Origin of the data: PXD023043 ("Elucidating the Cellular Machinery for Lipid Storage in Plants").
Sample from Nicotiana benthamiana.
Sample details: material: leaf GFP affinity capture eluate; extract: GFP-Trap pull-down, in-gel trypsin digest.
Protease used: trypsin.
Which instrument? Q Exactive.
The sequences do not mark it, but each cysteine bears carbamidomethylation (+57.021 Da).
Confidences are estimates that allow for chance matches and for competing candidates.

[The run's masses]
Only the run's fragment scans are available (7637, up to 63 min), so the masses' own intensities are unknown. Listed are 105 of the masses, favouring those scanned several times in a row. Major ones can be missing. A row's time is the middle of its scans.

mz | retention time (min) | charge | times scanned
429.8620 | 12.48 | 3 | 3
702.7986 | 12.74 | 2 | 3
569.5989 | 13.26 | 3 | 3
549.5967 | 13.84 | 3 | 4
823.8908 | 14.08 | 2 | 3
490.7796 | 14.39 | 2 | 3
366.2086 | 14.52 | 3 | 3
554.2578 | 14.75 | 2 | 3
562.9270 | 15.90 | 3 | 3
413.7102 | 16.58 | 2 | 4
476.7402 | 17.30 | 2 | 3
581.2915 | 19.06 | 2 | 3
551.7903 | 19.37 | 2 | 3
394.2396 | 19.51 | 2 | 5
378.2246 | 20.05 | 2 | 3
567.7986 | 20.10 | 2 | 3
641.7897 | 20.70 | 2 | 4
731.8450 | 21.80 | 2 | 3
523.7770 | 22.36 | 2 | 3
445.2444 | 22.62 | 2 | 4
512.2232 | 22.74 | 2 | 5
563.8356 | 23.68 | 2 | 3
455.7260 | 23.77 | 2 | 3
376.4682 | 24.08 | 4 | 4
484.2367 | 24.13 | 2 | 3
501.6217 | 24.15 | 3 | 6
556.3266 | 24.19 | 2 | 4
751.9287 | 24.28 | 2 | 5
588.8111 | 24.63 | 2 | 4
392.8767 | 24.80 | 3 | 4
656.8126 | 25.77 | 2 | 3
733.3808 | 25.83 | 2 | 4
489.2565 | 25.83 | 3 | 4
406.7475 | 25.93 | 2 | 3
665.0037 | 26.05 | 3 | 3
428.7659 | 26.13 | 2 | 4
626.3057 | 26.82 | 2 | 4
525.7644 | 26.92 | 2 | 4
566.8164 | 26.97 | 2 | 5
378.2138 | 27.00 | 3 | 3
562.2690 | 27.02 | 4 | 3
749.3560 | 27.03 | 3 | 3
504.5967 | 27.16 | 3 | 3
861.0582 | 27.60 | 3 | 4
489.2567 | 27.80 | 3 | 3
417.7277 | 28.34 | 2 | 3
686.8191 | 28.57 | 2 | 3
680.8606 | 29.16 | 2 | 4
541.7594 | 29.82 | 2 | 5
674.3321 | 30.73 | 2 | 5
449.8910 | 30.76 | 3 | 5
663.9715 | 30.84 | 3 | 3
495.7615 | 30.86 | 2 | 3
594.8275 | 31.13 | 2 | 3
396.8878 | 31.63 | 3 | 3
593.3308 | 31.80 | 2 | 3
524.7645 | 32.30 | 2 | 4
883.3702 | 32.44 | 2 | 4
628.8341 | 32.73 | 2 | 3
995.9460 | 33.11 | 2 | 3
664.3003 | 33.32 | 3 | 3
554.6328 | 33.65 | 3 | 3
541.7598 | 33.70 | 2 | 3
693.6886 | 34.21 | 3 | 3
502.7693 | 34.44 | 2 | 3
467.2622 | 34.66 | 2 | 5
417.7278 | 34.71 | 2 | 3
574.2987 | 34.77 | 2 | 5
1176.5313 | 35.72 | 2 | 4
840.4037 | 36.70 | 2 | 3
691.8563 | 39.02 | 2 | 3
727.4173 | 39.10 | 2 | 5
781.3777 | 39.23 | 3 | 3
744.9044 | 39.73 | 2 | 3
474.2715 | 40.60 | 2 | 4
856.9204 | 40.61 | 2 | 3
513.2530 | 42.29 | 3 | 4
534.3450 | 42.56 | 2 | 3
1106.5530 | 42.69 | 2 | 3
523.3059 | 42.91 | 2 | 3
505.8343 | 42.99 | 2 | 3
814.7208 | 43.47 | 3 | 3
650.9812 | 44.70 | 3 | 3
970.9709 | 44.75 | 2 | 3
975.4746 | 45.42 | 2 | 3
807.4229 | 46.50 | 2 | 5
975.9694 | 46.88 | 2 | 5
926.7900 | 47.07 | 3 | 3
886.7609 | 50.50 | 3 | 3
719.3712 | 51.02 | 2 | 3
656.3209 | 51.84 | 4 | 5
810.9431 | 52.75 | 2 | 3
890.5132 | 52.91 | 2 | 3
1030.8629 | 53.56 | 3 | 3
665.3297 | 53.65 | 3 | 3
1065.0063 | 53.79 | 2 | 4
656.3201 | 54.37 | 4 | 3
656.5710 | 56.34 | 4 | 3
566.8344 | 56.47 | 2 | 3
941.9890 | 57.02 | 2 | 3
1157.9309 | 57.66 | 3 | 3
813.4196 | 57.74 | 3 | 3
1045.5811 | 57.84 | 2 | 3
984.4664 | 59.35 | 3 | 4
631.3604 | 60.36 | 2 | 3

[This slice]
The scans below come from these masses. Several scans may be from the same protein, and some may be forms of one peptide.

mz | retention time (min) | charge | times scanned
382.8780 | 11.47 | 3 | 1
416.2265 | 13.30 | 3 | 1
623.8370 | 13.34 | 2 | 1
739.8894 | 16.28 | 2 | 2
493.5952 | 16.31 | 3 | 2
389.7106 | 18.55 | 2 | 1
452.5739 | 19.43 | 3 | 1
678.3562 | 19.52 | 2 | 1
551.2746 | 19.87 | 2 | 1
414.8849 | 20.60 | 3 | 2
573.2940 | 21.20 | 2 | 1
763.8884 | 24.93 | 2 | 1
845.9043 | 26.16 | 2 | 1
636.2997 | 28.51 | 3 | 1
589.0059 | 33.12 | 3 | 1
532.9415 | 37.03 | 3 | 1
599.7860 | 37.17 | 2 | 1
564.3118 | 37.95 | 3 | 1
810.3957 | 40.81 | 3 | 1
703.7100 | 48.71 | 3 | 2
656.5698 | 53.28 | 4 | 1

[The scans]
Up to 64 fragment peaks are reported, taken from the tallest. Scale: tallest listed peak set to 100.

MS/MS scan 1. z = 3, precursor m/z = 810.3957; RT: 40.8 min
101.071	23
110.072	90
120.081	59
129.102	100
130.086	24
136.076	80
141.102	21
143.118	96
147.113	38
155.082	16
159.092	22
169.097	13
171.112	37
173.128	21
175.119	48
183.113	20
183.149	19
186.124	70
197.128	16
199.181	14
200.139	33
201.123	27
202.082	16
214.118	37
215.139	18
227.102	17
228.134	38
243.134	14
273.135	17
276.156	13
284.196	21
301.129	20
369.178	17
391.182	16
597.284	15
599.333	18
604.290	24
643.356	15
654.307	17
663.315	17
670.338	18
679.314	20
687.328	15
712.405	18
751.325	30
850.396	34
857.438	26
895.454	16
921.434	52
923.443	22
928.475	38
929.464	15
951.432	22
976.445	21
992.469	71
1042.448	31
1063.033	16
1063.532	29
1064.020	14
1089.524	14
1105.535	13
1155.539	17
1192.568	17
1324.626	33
Top candidate: LNEGQHPFSLSNIAAVM[Oxidation]NVDEK
Match confidence: secure
Peaks accounted for: y1 +K 147.113, y2 +E 276.156, y3 +D 391.182, y5 +NV 604.290, y6 +M[Oxidation] 751.325, y7 +V 850.396, y8 +A 921.434, y9 +A 992.469, b2 +LN 228.134, b6 679.314, b8 +PF 923.443, b12 1324.626, y1-18 129.102, y1-17 130.086, y6-64 687.328, y8-64 857.438, y9-64 928.475, b11-18 1192.568, b11-17^2 597.284, b12-17^2 654.307, a2 200.139, Imm-Q 101.071, Imm-H 110.072, Imm-F 120.081

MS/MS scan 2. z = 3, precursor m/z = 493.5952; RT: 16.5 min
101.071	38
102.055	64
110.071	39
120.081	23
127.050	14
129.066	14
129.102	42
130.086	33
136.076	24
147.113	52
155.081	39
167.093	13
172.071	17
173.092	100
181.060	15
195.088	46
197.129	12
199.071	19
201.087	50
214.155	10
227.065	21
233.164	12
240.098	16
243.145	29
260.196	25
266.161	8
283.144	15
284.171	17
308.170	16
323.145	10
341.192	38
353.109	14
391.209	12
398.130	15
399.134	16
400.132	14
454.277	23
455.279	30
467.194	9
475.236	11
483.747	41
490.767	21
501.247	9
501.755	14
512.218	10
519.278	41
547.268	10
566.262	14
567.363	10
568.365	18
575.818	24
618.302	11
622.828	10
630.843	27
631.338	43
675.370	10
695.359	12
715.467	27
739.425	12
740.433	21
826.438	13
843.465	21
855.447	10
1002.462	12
Top candidate: AEQLGHQAQQQIK
Match confidence: secure
Peaks accounted for: y1 +K 147.113, y2 +I 260.196, y7 843.465, y8^2 +H 490.767, y9^2 +G 519.278, y10^2 +L 575.818, b2 +AE 201.087, y1-18 129.102, y1-17 130.086, y7-17 826.438, y11-17^2 631.338, y12-18^2 695.359, b6-18 618.302, a2 173.092, int LGH 308.170, int GHQ 323.145, Imm-Q 101.071, Imm-E 102.055, Imm-H 110.071

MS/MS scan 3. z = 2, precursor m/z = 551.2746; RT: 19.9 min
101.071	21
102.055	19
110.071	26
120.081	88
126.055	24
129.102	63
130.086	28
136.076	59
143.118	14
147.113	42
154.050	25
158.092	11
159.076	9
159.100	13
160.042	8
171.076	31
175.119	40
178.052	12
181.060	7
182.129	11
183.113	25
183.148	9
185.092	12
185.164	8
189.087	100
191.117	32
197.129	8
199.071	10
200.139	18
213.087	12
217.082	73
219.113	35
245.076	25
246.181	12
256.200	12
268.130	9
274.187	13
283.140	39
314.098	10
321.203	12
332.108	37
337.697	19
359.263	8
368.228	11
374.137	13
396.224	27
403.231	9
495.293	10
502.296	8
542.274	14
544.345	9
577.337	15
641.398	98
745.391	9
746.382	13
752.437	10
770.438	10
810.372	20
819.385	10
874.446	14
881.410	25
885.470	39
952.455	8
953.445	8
Top candidate: SEDEPGQIVK
Match confidence: secure
Peaks accounted for: y1 +K 147.113, y2 +V 246.181, y3 +I 359.263, y5 +GQ 544.345, y6 +P 641.398, y6^2 321.203, y7 +E 770.438, y8 +D 885.470, b2 +SE 217.082, b3 +D 332.108, y1-18 129.102, y1-17 130.086, b2-18 199.071, b3-18 314.098, a2 189.087, p-18^2 542.274, int PGQ 283.140, int PGQI 396.224, int PGQIV 495.293, Imm-Q 101.071, Imm-E 102.055

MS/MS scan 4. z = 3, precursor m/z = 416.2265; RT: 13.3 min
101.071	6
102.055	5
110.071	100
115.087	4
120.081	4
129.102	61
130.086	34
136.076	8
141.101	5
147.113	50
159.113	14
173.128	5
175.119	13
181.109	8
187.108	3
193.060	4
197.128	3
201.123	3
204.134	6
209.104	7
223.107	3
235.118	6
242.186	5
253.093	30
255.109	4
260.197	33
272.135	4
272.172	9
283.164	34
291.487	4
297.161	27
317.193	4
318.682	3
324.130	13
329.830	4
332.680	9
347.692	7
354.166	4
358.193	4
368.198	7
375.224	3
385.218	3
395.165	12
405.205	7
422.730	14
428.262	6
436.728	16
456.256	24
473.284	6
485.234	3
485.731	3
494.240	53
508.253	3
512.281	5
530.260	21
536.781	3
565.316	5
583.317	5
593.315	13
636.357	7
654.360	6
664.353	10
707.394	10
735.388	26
Top candidate: DRLAHAAHDIK
Match confidence: secure
Peaks accounted for: y1 +K 147.113, y2 +I 260.197, y3 +D 375.224, y4 +H 512.281, y5 +A 583.317, y6 +A 654.360, b2 +DR 272.135, b3 +L 385.218, b4 +A 456.256, b5 +H 593.315, b5^2 297.161, b6 +A 664.353, b6^2 332.680, b7 +A 735.388, b7^2 368.198, b8^2 +H 436.728, b9^2 +D 494.240, y1-18 129.102, y1-17 130.086, y2-18 242.186, y3-17 358.193, b2-17 255.109, b9-18^2 485.234, b9-17^2 485.731, a4 428.262, a5 565.316, a6 636.357, a7 707.394, int AH-28 181.109, int AH 209.104, int HD 253.093, int AHD 324.130, int AAHD 395.165, Imm-H 110.071

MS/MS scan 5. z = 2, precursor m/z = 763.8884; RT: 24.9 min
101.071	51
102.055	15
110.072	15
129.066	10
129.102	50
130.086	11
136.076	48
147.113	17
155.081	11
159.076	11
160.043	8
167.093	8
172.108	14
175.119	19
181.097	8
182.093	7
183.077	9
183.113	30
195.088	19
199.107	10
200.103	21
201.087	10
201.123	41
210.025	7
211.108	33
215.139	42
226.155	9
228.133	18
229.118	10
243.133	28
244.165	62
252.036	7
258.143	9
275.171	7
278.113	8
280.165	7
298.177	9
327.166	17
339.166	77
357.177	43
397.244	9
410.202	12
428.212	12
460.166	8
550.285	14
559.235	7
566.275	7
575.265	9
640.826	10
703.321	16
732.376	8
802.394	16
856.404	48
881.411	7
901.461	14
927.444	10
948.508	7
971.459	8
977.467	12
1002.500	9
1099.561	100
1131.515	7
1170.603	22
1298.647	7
Top candidate: EVQAPTVVQTDDPK
Match confidence: secure
Peaks accounted for: y1 +K 147.113, y2 +P 244.165, y5 +TDD 575.265, y6 +Q 703.321, y7 +V 802.394, y8 +V 901.461, y9 +T 1002.500, y10 +P 1099.561, y10^2 550.285, y11 +A 1170.603, y12 +Q 1298.647, b2 +EV 229.118, b3 +Q 357.177, b4 +A 428.212, y1-18 129.102, y1-17 130.086, y2-18 226.155, y12-18^2 640.826, b2-18 211.108, b3-18 339.166, b4-18 410.202, a1 102.055, a2 201.123, int QA-28 172.108, int PT-18 181.097, int PT 199.107, int QA 200.103, int VQ 228.133, int PTV-18 280.165, int PTV 298.177, int PTVV 397.244, int QTDD 460.166, Imm-Q 101.071

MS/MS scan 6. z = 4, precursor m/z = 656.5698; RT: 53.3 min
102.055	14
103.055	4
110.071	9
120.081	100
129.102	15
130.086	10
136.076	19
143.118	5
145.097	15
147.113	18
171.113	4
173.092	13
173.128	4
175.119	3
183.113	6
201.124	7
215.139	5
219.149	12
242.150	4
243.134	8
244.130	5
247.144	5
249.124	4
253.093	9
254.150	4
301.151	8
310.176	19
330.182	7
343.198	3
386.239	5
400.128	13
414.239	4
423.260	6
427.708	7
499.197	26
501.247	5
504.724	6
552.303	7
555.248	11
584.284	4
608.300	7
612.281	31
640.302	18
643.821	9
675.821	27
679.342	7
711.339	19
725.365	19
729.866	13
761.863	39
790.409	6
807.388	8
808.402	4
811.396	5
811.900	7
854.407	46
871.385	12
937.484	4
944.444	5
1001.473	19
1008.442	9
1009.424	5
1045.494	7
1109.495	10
Top candidate: unidentified

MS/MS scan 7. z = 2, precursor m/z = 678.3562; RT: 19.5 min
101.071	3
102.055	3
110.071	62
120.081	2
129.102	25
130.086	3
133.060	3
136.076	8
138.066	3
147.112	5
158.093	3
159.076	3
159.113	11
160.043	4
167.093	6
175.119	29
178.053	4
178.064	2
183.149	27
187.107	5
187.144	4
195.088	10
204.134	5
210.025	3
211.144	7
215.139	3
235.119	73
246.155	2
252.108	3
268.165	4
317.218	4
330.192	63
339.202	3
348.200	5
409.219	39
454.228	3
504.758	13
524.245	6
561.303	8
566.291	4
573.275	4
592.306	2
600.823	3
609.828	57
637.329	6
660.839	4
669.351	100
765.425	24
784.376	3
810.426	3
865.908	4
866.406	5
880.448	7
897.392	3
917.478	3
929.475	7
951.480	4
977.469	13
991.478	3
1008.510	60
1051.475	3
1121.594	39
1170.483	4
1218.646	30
Top candidate: HPIGADKIDYAR
Match confidence: secure
Peaks accounted for: y1 +R 175.119, y2 +A 246.155, y3 +Y 409.219, y4 +D 524.245, y5 +I 637.329, y6 +K 765.425, y7 +D 880.448, y8 +A 951.480, y9 +G 1008.510, y9^2 504.758, y10 +I 1121.594, y10^2 561.303, y11 +P 1218.646, y11^2 609.828, b2 +HP 235.119, b3 +I 348.200, y1-17 158.093, y9-17 991.478, y11-18^2 600.823, b3-18 330.192, b6-18 573.275, b9-18 929.475, p-18^2 669.351, int PI-28 183.149, int PI 211.144, int PIG 268.165, int PIGA 339.202, int PIGAD 454.228, Imm-H 110.071, Imm-Y 136.076

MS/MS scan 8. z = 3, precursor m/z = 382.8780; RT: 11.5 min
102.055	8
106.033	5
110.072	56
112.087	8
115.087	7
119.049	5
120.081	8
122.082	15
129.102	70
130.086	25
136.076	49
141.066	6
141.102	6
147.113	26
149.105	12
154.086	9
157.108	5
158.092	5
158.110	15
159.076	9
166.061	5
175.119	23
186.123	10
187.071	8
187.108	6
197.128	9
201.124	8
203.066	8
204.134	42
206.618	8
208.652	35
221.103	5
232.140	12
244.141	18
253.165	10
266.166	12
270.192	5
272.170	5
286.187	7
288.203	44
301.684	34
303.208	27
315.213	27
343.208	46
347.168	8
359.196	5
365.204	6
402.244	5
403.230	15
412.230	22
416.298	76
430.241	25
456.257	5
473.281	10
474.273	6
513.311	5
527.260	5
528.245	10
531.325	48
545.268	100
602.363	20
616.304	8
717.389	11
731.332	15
Top candidate: RSVSDADIRK
Match confidence: secure
Peaks accounted for: y1 +K 147.113, y3 +IR 416.298, y3^2 208.652, y4 +D 531.325, y4^2 266.166, y5 +A 602.363, y5^2 301.684, y6 +D 717.389, y6^2 359.196, b2 +RS 244.141, b3 +V 343.208, b4 +S 430.241, b5 +D 545.268, b6 +A 616.304, b7 +D 731.332, y1-18 129.102, y1-17 130.086, y2-17 286.187, y4-18 513.311, b4-18 412.230, b4-18^2 206.618, b5-18 527.260, b5-17 528.245, a3 315.213, a4 402.244, int DA-28 159.076, int DA 187.071, int SV 187.108, int SD 203.066, int IR 270.192, int ADIR 456.257, Imm-R-17 112.087

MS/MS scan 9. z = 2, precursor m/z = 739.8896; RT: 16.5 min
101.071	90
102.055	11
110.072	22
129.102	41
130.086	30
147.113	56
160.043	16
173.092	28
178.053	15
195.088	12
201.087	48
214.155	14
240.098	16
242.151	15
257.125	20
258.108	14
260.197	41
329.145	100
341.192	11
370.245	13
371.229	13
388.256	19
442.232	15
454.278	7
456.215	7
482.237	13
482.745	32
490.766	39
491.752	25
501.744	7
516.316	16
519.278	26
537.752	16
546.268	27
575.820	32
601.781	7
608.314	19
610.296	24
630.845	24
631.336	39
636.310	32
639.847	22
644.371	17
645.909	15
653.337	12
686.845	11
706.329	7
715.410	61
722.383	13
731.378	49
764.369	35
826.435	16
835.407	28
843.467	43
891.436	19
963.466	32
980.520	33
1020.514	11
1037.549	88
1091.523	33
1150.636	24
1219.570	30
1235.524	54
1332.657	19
The same neutral mass as scan 2, at another charge and at about the same time. Recurring here: scan 2's b2, y1, y2, y7, y8^2, y9^2 and y10^2.
Top candidate: AEQLGHQAQQQIK
Match confidence: secure
Peaks accounted for: y1 +K 147.113, y2 +I 260.197, y3 +Q 388.256, y4 +Q 516.316, y5 +Q 644.371, y6 +A 715.410, y7 +Q 843.467, y8 +H 980.520, y8^2 490.766, y9 +G 1037.549, y9^2 519.278, y10 +L 1150.636, y10^2 575.820, y11^2 +Q 639.847, b2 +AE 201.087, b3 +Q 329.145, b4 +L 442.232, b6 +GH 636.310, b7 +Q 764.369, b8 +A 835.407, b9 +Q 963.466, b9^2 482.237, b10 +Q 1091.523, b10^2 546.268, b11 +Q 1219.570, b11^2 610.296, b12 +I 1332.657, y1-18 129.102, y1-17 130.086, y3-18 370.245, y3-17 371.229, y7-17 826.435, y9-17 1020.514, y11-17^2 631.336, b10-17^2 537.752, b11-17^2 601.781, a2 173.092, a6 608.314, p-17^2 731.378, int GH 195.088, int QL-28 214.155, int EQ-18 240.098, int QL 242.151, int QQ 257.125, int EQ 258.108, Imm-Q 101.071, Imm-E 102.055, Imm-H 110.072

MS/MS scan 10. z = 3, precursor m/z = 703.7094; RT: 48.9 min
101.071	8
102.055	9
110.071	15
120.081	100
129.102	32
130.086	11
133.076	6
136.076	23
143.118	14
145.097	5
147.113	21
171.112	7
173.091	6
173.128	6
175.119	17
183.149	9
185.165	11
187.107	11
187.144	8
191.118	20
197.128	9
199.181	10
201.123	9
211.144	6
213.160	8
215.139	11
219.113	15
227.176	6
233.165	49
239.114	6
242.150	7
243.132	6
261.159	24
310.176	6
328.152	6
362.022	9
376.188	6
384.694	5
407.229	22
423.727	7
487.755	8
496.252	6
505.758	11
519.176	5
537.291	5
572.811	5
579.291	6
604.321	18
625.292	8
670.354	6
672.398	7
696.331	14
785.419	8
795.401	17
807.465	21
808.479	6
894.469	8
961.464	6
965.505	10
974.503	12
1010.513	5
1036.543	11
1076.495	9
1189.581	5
Top candidate: EHAPVALGAAGVAAVVAESYAR
Match confidence: probable
Peaks accounted for: y1 +R 175.119, y4 +SYA 496.252, y5 +E 625.292, y6 +A 696.331, y7 +V 795.401, y8 +V 894.469, y9 +A 965.505, y10 +A 1036.543, b9^2 423.727, b11 +AG 974.503, b11^2 487.755, b12^2 +V 537.291, b13^2 +A 572.811, a1 102.055, a2 239.114, int ALG 242.150, Imm-H 110.071, Imm-Y 136.076

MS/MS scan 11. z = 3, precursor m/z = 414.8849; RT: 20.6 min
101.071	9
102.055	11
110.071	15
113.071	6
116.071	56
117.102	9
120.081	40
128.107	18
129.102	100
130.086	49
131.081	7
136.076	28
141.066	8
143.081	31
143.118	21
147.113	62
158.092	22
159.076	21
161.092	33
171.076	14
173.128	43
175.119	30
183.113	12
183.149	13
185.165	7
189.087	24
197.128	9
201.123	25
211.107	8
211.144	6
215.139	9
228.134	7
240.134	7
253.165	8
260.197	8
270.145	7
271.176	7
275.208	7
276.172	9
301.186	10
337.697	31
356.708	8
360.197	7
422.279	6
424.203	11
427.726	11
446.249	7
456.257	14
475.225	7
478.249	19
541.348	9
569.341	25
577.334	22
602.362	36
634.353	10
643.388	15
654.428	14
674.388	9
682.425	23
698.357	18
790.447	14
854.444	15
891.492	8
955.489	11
Top candidate: STVTGVEM[Oxidation]FKK
Match confidence: secure
Peaks accounted for: y1 +K 147.113, y2 +K 275.208, y3 +F 422.279, y5 +EM[Oxidation] 698.357, y7 +GV 854.444, y7^2 427.726, y8 +T 955.489, y8^2 478.249, b2 +ST 189.087, y1-18 129.102, y1-17 130.086, y5-64 634.353, y7-64 790.447, y8-64 891.492, y8-64^2 446.249, b2-18 171.076, b3-18 270.145, a2 161.092, Imm-E 102.055, Imm-F 120.081

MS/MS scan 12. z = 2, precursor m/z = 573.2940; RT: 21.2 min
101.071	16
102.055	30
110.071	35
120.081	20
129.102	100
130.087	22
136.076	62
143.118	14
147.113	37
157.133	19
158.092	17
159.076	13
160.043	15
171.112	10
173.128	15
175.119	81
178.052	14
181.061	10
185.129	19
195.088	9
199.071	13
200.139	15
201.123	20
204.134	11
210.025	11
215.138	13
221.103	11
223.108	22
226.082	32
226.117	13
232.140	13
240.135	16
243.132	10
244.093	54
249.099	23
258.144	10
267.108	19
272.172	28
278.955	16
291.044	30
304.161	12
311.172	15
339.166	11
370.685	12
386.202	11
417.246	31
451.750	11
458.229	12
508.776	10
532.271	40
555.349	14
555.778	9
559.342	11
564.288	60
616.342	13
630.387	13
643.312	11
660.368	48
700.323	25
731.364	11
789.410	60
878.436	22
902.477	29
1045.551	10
Top candidate: ENIEKDIER
Match confidence: secure
Peaks accounted for: y1 +R 175.119, y2 +E 304.161, y3 +I 417.246, y4 +D 532.271, y5 +K 660.368, y6 +E 789.410, y7^2 +I 451.750, y8^2 +N 508.776, b2 +EN 244.093, y1-17 158.092, y6-18^2 386.202, b2-18 226.082, b3-18 339.166, a1 102.055, p-18^2 564.288

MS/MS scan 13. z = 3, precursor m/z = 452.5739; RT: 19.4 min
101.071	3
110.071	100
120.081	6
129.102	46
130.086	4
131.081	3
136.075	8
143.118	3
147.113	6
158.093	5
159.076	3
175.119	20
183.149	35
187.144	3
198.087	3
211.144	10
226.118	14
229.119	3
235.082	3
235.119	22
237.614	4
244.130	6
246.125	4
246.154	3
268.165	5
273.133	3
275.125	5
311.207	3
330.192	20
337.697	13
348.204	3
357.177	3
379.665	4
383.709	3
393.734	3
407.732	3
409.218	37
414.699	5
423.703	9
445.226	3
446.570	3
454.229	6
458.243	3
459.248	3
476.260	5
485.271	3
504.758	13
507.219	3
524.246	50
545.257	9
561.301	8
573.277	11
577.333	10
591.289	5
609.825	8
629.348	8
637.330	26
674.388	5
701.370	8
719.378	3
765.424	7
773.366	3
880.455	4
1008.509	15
The same neutral mass as scan 7, in a different charge state and at about the same time. Shared peaks include that scan's y4, y5, y6, y7, y9, y9^2, y10^2 and y11^2.
Top candidate: HPIGADKIDYAR
Match confidence: secure
Peaks accounted for: y1 +R 175.119, y2 +A 246.154, y3 +Y 409.218, y4 +D 524.246, y5 +I 637.330, y6 +K 765.424, y7 +D 880.455, y9 +GA 1008.509, y9^2 504.758, y10^2 +I 561.301, y11^2 +P 609.825, b2 +HP 235.119, b3 +I 348.204, b5 +GA 476.260, b6 +D 591.289, b7 +K 719.378, y1-17 158.093, y4-17 507.219, b3-18 330.192, b6-18 573.277, b7-18 701.370, b8-18^2 407.732, p-18^3 446.570, int PI-28 183.149, int PI 211.144, int ID 229.119, int DK 244.130, int PIG 268.165, int IGAD 357.177, int PIGAD 454.229, Imm-H 110.071, Imm-Y 136.075

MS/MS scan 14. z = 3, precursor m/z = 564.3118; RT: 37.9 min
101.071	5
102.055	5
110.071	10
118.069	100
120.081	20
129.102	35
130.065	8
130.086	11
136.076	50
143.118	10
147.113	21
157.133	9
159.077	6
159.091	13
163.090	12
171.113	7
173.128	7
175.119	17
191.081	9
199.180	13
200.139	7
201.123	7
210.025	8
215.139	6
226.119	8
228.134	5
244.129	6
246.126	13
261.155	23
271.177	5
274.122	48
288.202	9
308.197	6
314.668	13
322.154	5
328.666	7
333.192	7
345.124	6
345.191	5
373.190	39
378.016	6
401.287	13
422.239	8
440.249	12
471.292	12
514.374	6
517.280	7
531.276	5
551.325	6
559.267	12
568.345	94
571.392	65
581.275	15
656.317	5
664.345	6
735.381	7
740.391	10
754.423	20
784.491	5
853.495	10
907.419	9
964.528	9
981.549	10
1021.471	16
Top candidate: ILDHGQAGDNVGLLLR
Match confidence: secure
Peaks accounted for: y1 +R 175.119, y2 +L 288.202, y3 +L 401.287, y4 +L 514.374, y5 +G 571.392, y7 +NV 784.491, b6 664.345, b7 +A 735.381, b9 +GD 907.419, b10 +N 1021.471, y2-17 271.177, a2 199.180, Imm-Q 101.071, Imm-H 110.071

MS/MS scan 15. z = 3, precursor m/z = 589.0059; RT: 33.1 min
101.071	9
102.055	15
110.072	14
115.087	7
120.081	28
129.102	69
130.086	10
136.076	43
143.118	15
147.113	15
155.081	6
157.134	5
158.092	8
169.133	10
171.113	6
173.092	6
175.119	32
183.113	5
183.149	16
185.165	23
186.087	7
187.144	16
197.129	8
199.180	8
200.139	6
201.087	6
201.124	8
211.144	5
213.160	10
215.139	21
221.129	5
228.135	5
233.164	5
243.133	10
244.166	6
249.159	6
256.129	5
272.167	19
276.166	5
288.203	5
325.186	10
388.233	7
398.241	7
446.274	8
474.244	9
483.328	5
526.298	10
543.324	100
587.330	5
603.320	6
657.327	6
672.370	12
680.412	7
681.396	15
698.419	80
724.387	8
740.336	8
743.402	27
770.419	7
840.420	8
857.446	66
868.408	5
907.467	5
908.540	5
Top candidate: KLIGATNPLNAEPGTIR
Match confidence: secure
Peaks accounted for: y1 +R 175.119, y2 +I 288.203, y4 +GT 446.274, y5 +P 543.324, y5^2 272.167, y6 +E 672.370, y7 +A 743.402, y8 +N 857.446, b5 483.328, b7 +TN 698.419, b8^2 +P 398.241, y1-17 158.092, y5-17 526.298, y8-17 840.420, b3-18^2 169.133, b5-18^2 233.164, b7-18 680.412, b7-17 681.396, int IG-28 143.118, int PG 155.081, int IG 171.113, int AT 173.092, int PL-28 183.149, int NA 186.087, int TI-28 187.144, int TI-18 197.129, int LN-28 200.139, int AE 201.087, int PL 211.144, int TI 215.139, int LN 228.135, int PGT 256.129, int NPL 325.186, Imm-E 102.055

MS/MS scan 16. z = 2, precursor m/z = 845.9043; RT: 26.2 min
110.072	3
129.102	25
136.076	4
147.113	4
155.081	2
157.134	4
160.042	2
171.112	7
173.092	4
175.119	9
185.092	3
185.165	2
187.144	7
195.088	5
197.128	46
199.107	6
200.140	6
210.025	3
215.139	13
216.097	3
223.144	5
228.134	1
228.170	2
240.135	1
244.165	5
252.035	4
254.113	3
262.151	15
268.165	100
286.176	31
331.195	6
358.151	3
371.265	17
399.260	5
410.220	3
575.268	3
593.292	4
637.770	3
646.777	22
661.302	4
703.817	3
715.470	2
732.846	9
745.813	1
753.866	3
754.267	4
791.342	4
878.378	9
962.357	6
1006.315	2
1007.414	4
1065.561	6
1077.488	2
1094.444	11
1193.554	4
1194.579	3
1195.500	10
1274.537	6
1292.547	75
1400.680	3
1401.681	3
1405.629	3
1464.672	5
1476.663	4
Top candidate: LTALPTSESSEEDSPK
Match confidence: secure
Peaks accounted for: y1 +K 147.113, y2 +P 244.165, y3 +S 331.195, y5 +ED 575.268, y7 +SE 791.342, y8 +S 878.378, y9 +E 1007.414, y10 +S 1094.444, y11 +T 1195.500, y12 +P 1292.547, y12^2 646.777, y13 +L 1405.629, y14 +A 1476.663, b2 +LT 215.139, b3 +A 286.176, b4 +L 399.260, y1-18 129.102, y12-18 1274.537, y12-18^2 637.770, b2-18 197.128, b3-18 268.165, a2 187.144, a4 371.265, int TA-18 155.081, int PT-28 171.112, int TA 173.092, int SP 185.092, int PT 199.107

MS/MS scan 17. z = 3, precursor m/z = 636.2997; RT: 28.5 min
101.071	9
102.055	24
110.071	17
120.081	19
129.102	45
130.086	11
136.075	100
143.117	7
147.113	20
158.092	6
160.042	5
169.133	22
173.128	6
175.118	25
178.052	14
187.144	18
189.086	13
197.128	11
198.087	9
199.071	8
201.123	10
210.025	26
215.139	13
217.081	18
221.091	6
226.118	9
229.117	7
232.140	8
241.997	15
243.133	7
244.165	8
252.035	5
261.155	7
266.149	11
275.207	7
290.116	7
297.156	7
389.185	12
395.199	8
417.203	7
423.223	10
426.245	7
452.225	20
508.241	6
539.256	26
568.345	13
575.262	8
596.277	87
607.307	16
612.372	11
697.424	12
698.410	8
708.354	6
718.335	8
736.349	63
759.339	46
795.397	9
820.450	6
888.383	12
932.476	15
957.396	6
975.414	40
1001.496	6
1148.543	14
Top candidate: KSEYVEPVSEYGSGYGR
Match confidence: secure
Peaks accounted for: y1 +R 175.118, y2 +G 232.140, y3 +Y 395.199, y4 +G 452.225, y5 +S 539.256, y6 +G 596.277, y7 +Y 759.339, y8 +E 888.383, y9 +S 975.414, b4 508.241, b5 +V 607.307, b6 +E 736.349, b7^2 +P 417.203, b8 +V 932.476, b10 +SE 1148.543, y1-17 158.092, y9-18 957.396, b6-18 718.335, b9-18 1001.496, a6 708.354, int PV-28 169.133, int SE-28 189.086, int PV 197.128, int SE-18 199.071, int VE-28 201.123, int SE 217.081, int YG 221.091, int VE 229.117, Imm-E 102.055, Imm-Y 136.075

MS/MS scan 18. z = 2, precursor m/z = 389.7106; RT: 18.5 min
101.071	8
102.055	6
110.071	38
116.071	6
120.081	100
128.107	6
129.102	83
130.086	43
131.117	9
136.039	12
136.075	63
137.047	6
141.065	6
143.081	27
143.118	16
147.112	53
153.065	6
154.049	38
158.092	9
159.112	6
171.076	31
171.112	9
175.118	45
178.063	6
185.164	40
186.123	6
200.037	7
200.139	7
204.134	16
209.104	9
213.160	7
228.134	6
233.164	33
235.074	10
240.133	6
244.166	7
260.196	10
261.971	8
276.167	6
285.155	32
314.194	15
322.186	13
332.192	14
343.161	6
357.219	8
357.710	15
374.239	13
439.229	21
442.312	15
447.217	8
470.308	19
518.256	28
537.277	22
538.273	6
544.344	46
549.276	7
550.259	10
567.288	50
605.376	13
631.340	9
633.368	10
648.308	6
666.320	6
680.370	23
Top candidate: FLADGAGK
Match confidence: probable
Peaks accounted for: y1 +K 147.112, y2 +G 204.134, y6 518.256, y7 +L 631.340, b3 +FLA 332.192, y1-18 129.102, y1-17 130.086, y2-18 186.123, a2 233.164, Imm-F 120.081

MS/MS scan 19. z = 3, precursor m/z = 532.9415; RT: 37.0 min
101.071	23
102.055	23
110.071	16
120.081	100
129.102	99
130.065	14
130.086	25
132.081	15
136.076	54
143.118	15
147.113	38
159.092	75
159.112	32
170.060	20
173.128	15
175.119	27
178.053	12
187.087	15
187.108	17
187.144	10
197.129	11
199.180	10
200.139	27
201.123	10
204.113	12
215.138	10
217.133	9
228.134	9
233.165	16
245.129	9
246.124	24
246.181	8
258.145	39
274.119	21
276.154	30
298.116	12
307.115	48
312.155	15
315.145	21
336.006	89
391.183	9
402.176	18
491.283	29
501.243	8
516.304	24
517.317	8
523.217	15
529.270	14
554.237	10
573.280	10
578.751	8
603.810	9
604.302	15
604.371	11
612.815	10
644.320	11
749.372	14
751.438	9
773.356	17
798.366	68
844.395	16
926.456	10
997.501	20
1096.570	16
Top candidate: VSWQVAKPFYDEK
Match confidence: secure
Peaks accounted for: y1 +K 147.113, y2 +E 276.154, y3 +D 391.183, y4 +Y 554.237, y6 +PF 798.366, y7 +K 926.456, y8 +A 997.501, y9 +V 1096.570, y10^2 +Q 612.815, y12^2 +SW 749.372, b2 +VS 187.108, b4 +WQ 501.243, b10^2 603.810, y1-18 129.102, y1-17 130.086, y2-18 258.145, y3-18^2 187.087, y10-17^2 604.302, a2 159.112, int AK 200.139, int PF-28 217.133, int QV 228.134, int PF 245.129, int SW-28 246.124, int SW 274.119, int WQ 315.145, int SWQ 402.176, int PFYD 523.217, Imm-Q 101.071, Imm-E 102.055, Imm-F 120.081, Imm-Y 136.076, Imm-W 159.092

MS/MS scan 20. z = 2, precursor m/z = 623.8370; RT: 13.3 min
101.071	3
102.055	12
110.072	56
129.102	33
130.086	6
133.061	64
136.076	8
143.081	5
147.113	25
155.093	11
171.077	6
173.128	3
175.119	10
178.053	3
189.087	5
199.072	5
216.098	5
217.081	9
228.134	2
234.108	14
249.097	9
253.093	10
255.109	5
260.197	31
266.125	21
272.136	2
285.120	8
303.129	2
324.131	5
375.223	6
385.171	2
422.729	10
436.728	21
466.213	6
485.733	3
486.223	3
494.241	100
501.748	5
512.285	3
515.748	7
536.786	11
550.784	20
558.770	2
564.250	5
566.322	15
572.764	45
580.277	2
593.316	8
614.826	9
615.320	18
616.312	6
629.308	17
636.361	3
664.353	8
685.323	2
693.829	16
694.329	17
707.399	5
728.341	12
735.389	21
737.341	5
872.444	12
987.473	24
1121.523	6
Same neutral mass as scan 4, in a different charge state and at about the same time. Shared peaks include scan 4's b6, b7, b8^2, b9^2, y1, y2, y3 and y4.
Top candidate: DRLAHAAHDIK
Match confidence: secure
Peaks accounted for: y1 +K 147.113, y2 +I 260.197, y3 +D 375.223, y4 +H 512.285, y10^2 566.322, b2 +DR 272.136, b5 +LAH 593.316, b6 +A 664.353, b7 +A 735.389, b8 +H 872.444, b8^2 436.728, b9 +D 987.473, b9^2 494.241, b10^2 +I 550.784, y1-18 129.102, y1-17 130.086, y8-18^2 422.729, b2-17 255.109, b9-17^2 485.733, a6 636.361, a7 707.399, p-18^2 614.826, p-17^2 615.320, int AA 143.081, int HD 253.093, int AHD 324.131, Imm-H 110.072

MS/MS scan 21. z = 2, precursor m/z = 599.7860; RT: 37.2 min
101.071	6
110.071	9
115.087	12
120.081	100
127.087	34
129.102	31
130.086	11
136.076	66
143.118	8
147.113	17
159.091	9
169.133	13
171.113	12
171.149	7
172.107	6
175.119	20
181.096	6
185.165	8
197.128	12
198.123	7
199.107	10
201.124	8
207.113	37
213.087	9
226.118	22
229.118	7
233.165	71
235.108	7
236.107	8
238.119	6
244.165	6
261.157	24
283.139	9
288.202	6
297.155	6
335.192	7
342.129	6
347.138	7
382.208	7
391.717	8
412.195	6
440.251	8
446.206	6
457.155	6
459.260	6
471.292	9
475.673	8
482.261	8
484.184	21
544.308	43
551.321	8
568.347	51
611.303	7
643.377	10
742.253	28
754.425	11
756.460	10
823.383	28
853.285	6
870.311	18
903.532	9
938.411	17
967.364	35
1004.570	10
Top candidate: FIDPDEFTSK
Match confidence: secure
Peaks accounted for: y1 +K 147.113, y3 +TS 335.192, y4 +F 482.261, y5 +E 611.303, y7 +PD 823.383, y7^2 412.195, y8 +D 938.411, b2 +FI 261.157, y1-18 129.102, y1-17 130.086, a2 233.165, int PDE 342.129, int DPDE 457.155, Imm-F 120.081

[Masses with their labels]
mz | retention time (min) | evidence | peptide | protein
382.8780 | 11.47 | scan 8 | RSVSDADIRK | Cell division cycle protein 48 homolog (A0A1U7XIL8)
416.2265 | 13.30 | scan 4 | DRLAHAAHDIK | Oleosin (A0A1U7YAX8)
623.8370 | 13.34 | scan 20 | DRLAHAAHDIK | Oleosin (A0A1U7YAX8)
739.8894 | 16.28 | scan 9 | AEQLGHQAQQQIK | Oleosin (A0A1U7YAX8)
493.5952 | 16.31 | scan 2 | AEQLGHQAQQQIK | Oleosin (A0A1U7YAX8)
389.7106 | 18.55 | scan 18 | FLADGAGK | Glutaredoxin-dependent peroxiredoxin (A0A1U7YW03)
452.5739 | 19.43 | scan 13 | HPIGADKIDYAR | Oleosin (A0A1U7YAX8)
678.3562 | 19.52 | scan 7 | HPIGADKIDYAR | Oleosin (A0A1U7YAX8)
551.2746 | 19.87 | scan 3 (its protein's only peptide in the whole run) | SEDEPGQIVK | RPL24 (rests on one peptide)
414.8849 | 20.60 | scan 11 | STVTGVEM[Oxidation]FKK | Elongation factor Tu (A0A1U7W4S3)
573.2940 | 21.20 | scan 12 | ENIEKDIER | Cell division cycle protein 48 homolog (A0A1U7XIL8)
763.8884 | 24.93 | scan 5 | EVQAPTVVQTDDPK | Malate dehydrogenase [NADP], chloroplastic (A0A1U7WCP6)
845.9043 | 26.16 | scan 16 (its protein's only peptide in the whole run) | LTALPTSESSEEDSPK | Uncharacterized protein LOC104229142 (A0A1U7X0P0) (rests on one peptide)
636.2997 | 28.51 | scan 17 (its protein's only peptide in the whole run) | KSEYVEPVSEYGSGYGR | Uncharacterized protein At5g39570 (A0A1S3Y9T1) (rests on one peptide)
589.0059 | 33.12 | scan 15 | KLIGATNPLNAEPGTIR | Nucleoside diphosphate kinase (A0A1U7WDI1)
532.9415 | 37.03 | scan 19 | VSWQVAKPFYDEK | NbHMGS1a
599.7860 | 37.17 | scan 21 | FIDPDEFTSK | 3-isopropylmalate dehydratase (A0A1U7VLH4)
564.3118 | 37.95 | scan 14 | ILDHGQAGDNVGLLLR | Elongation factor Tu (A0A1U7W4S3)
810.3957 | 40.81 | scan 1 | LNEGQHPFSLSNIAAVM[Oxidation]NVDEK | NbHMGS1a
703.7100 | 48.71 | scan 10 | EHAPVALGAAGVAAVVAESYAR | 3-isopropylmalate dehydratase (A0A1U7VLH4)
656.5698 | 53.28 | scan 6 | unassigned | -

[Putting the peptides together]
- Scans 1 and 19: 2 peptides of Hydroxymethylglutaryl-CoA synthase (NbHMGS1a, A0A0H5AWB2, Nicotiana benthamiana). These scans cover residues 304-316 and 373-394 of its 462 residues.
- Scans 2, 4, 7, 9, 13 and 20: 3 peptides of Oleosin (LOC104242996, A0A1U7YAX8, Nicotiana sylvestris). These scans cover residues 99-121 and 124-136 of its 138 residues.
- Scans 8 and 12: 2 peptides of Cell division cycle protein 48 homolog (LOC104234863, A0A1U7XIL8, Nicotiana sylvestris). These scans cover residues 640-648 and 684-693 of its 743 residues.
- Scans 10 and 21: 2 peptides of 3-isopropylmalate dehydratase (LOC104219802, A0A1U7VLH4, Nicotiana sylvestris). These scans cover residues 130-139 and 156-177 of its 258 residues.
- Scans 11 and 14: 2 peptides of Elongation factor Tu (LOC104224984, A0A1U7W4S3, Nicotiana sylvestris). These scans cover residues 310-336 of its 450 residues.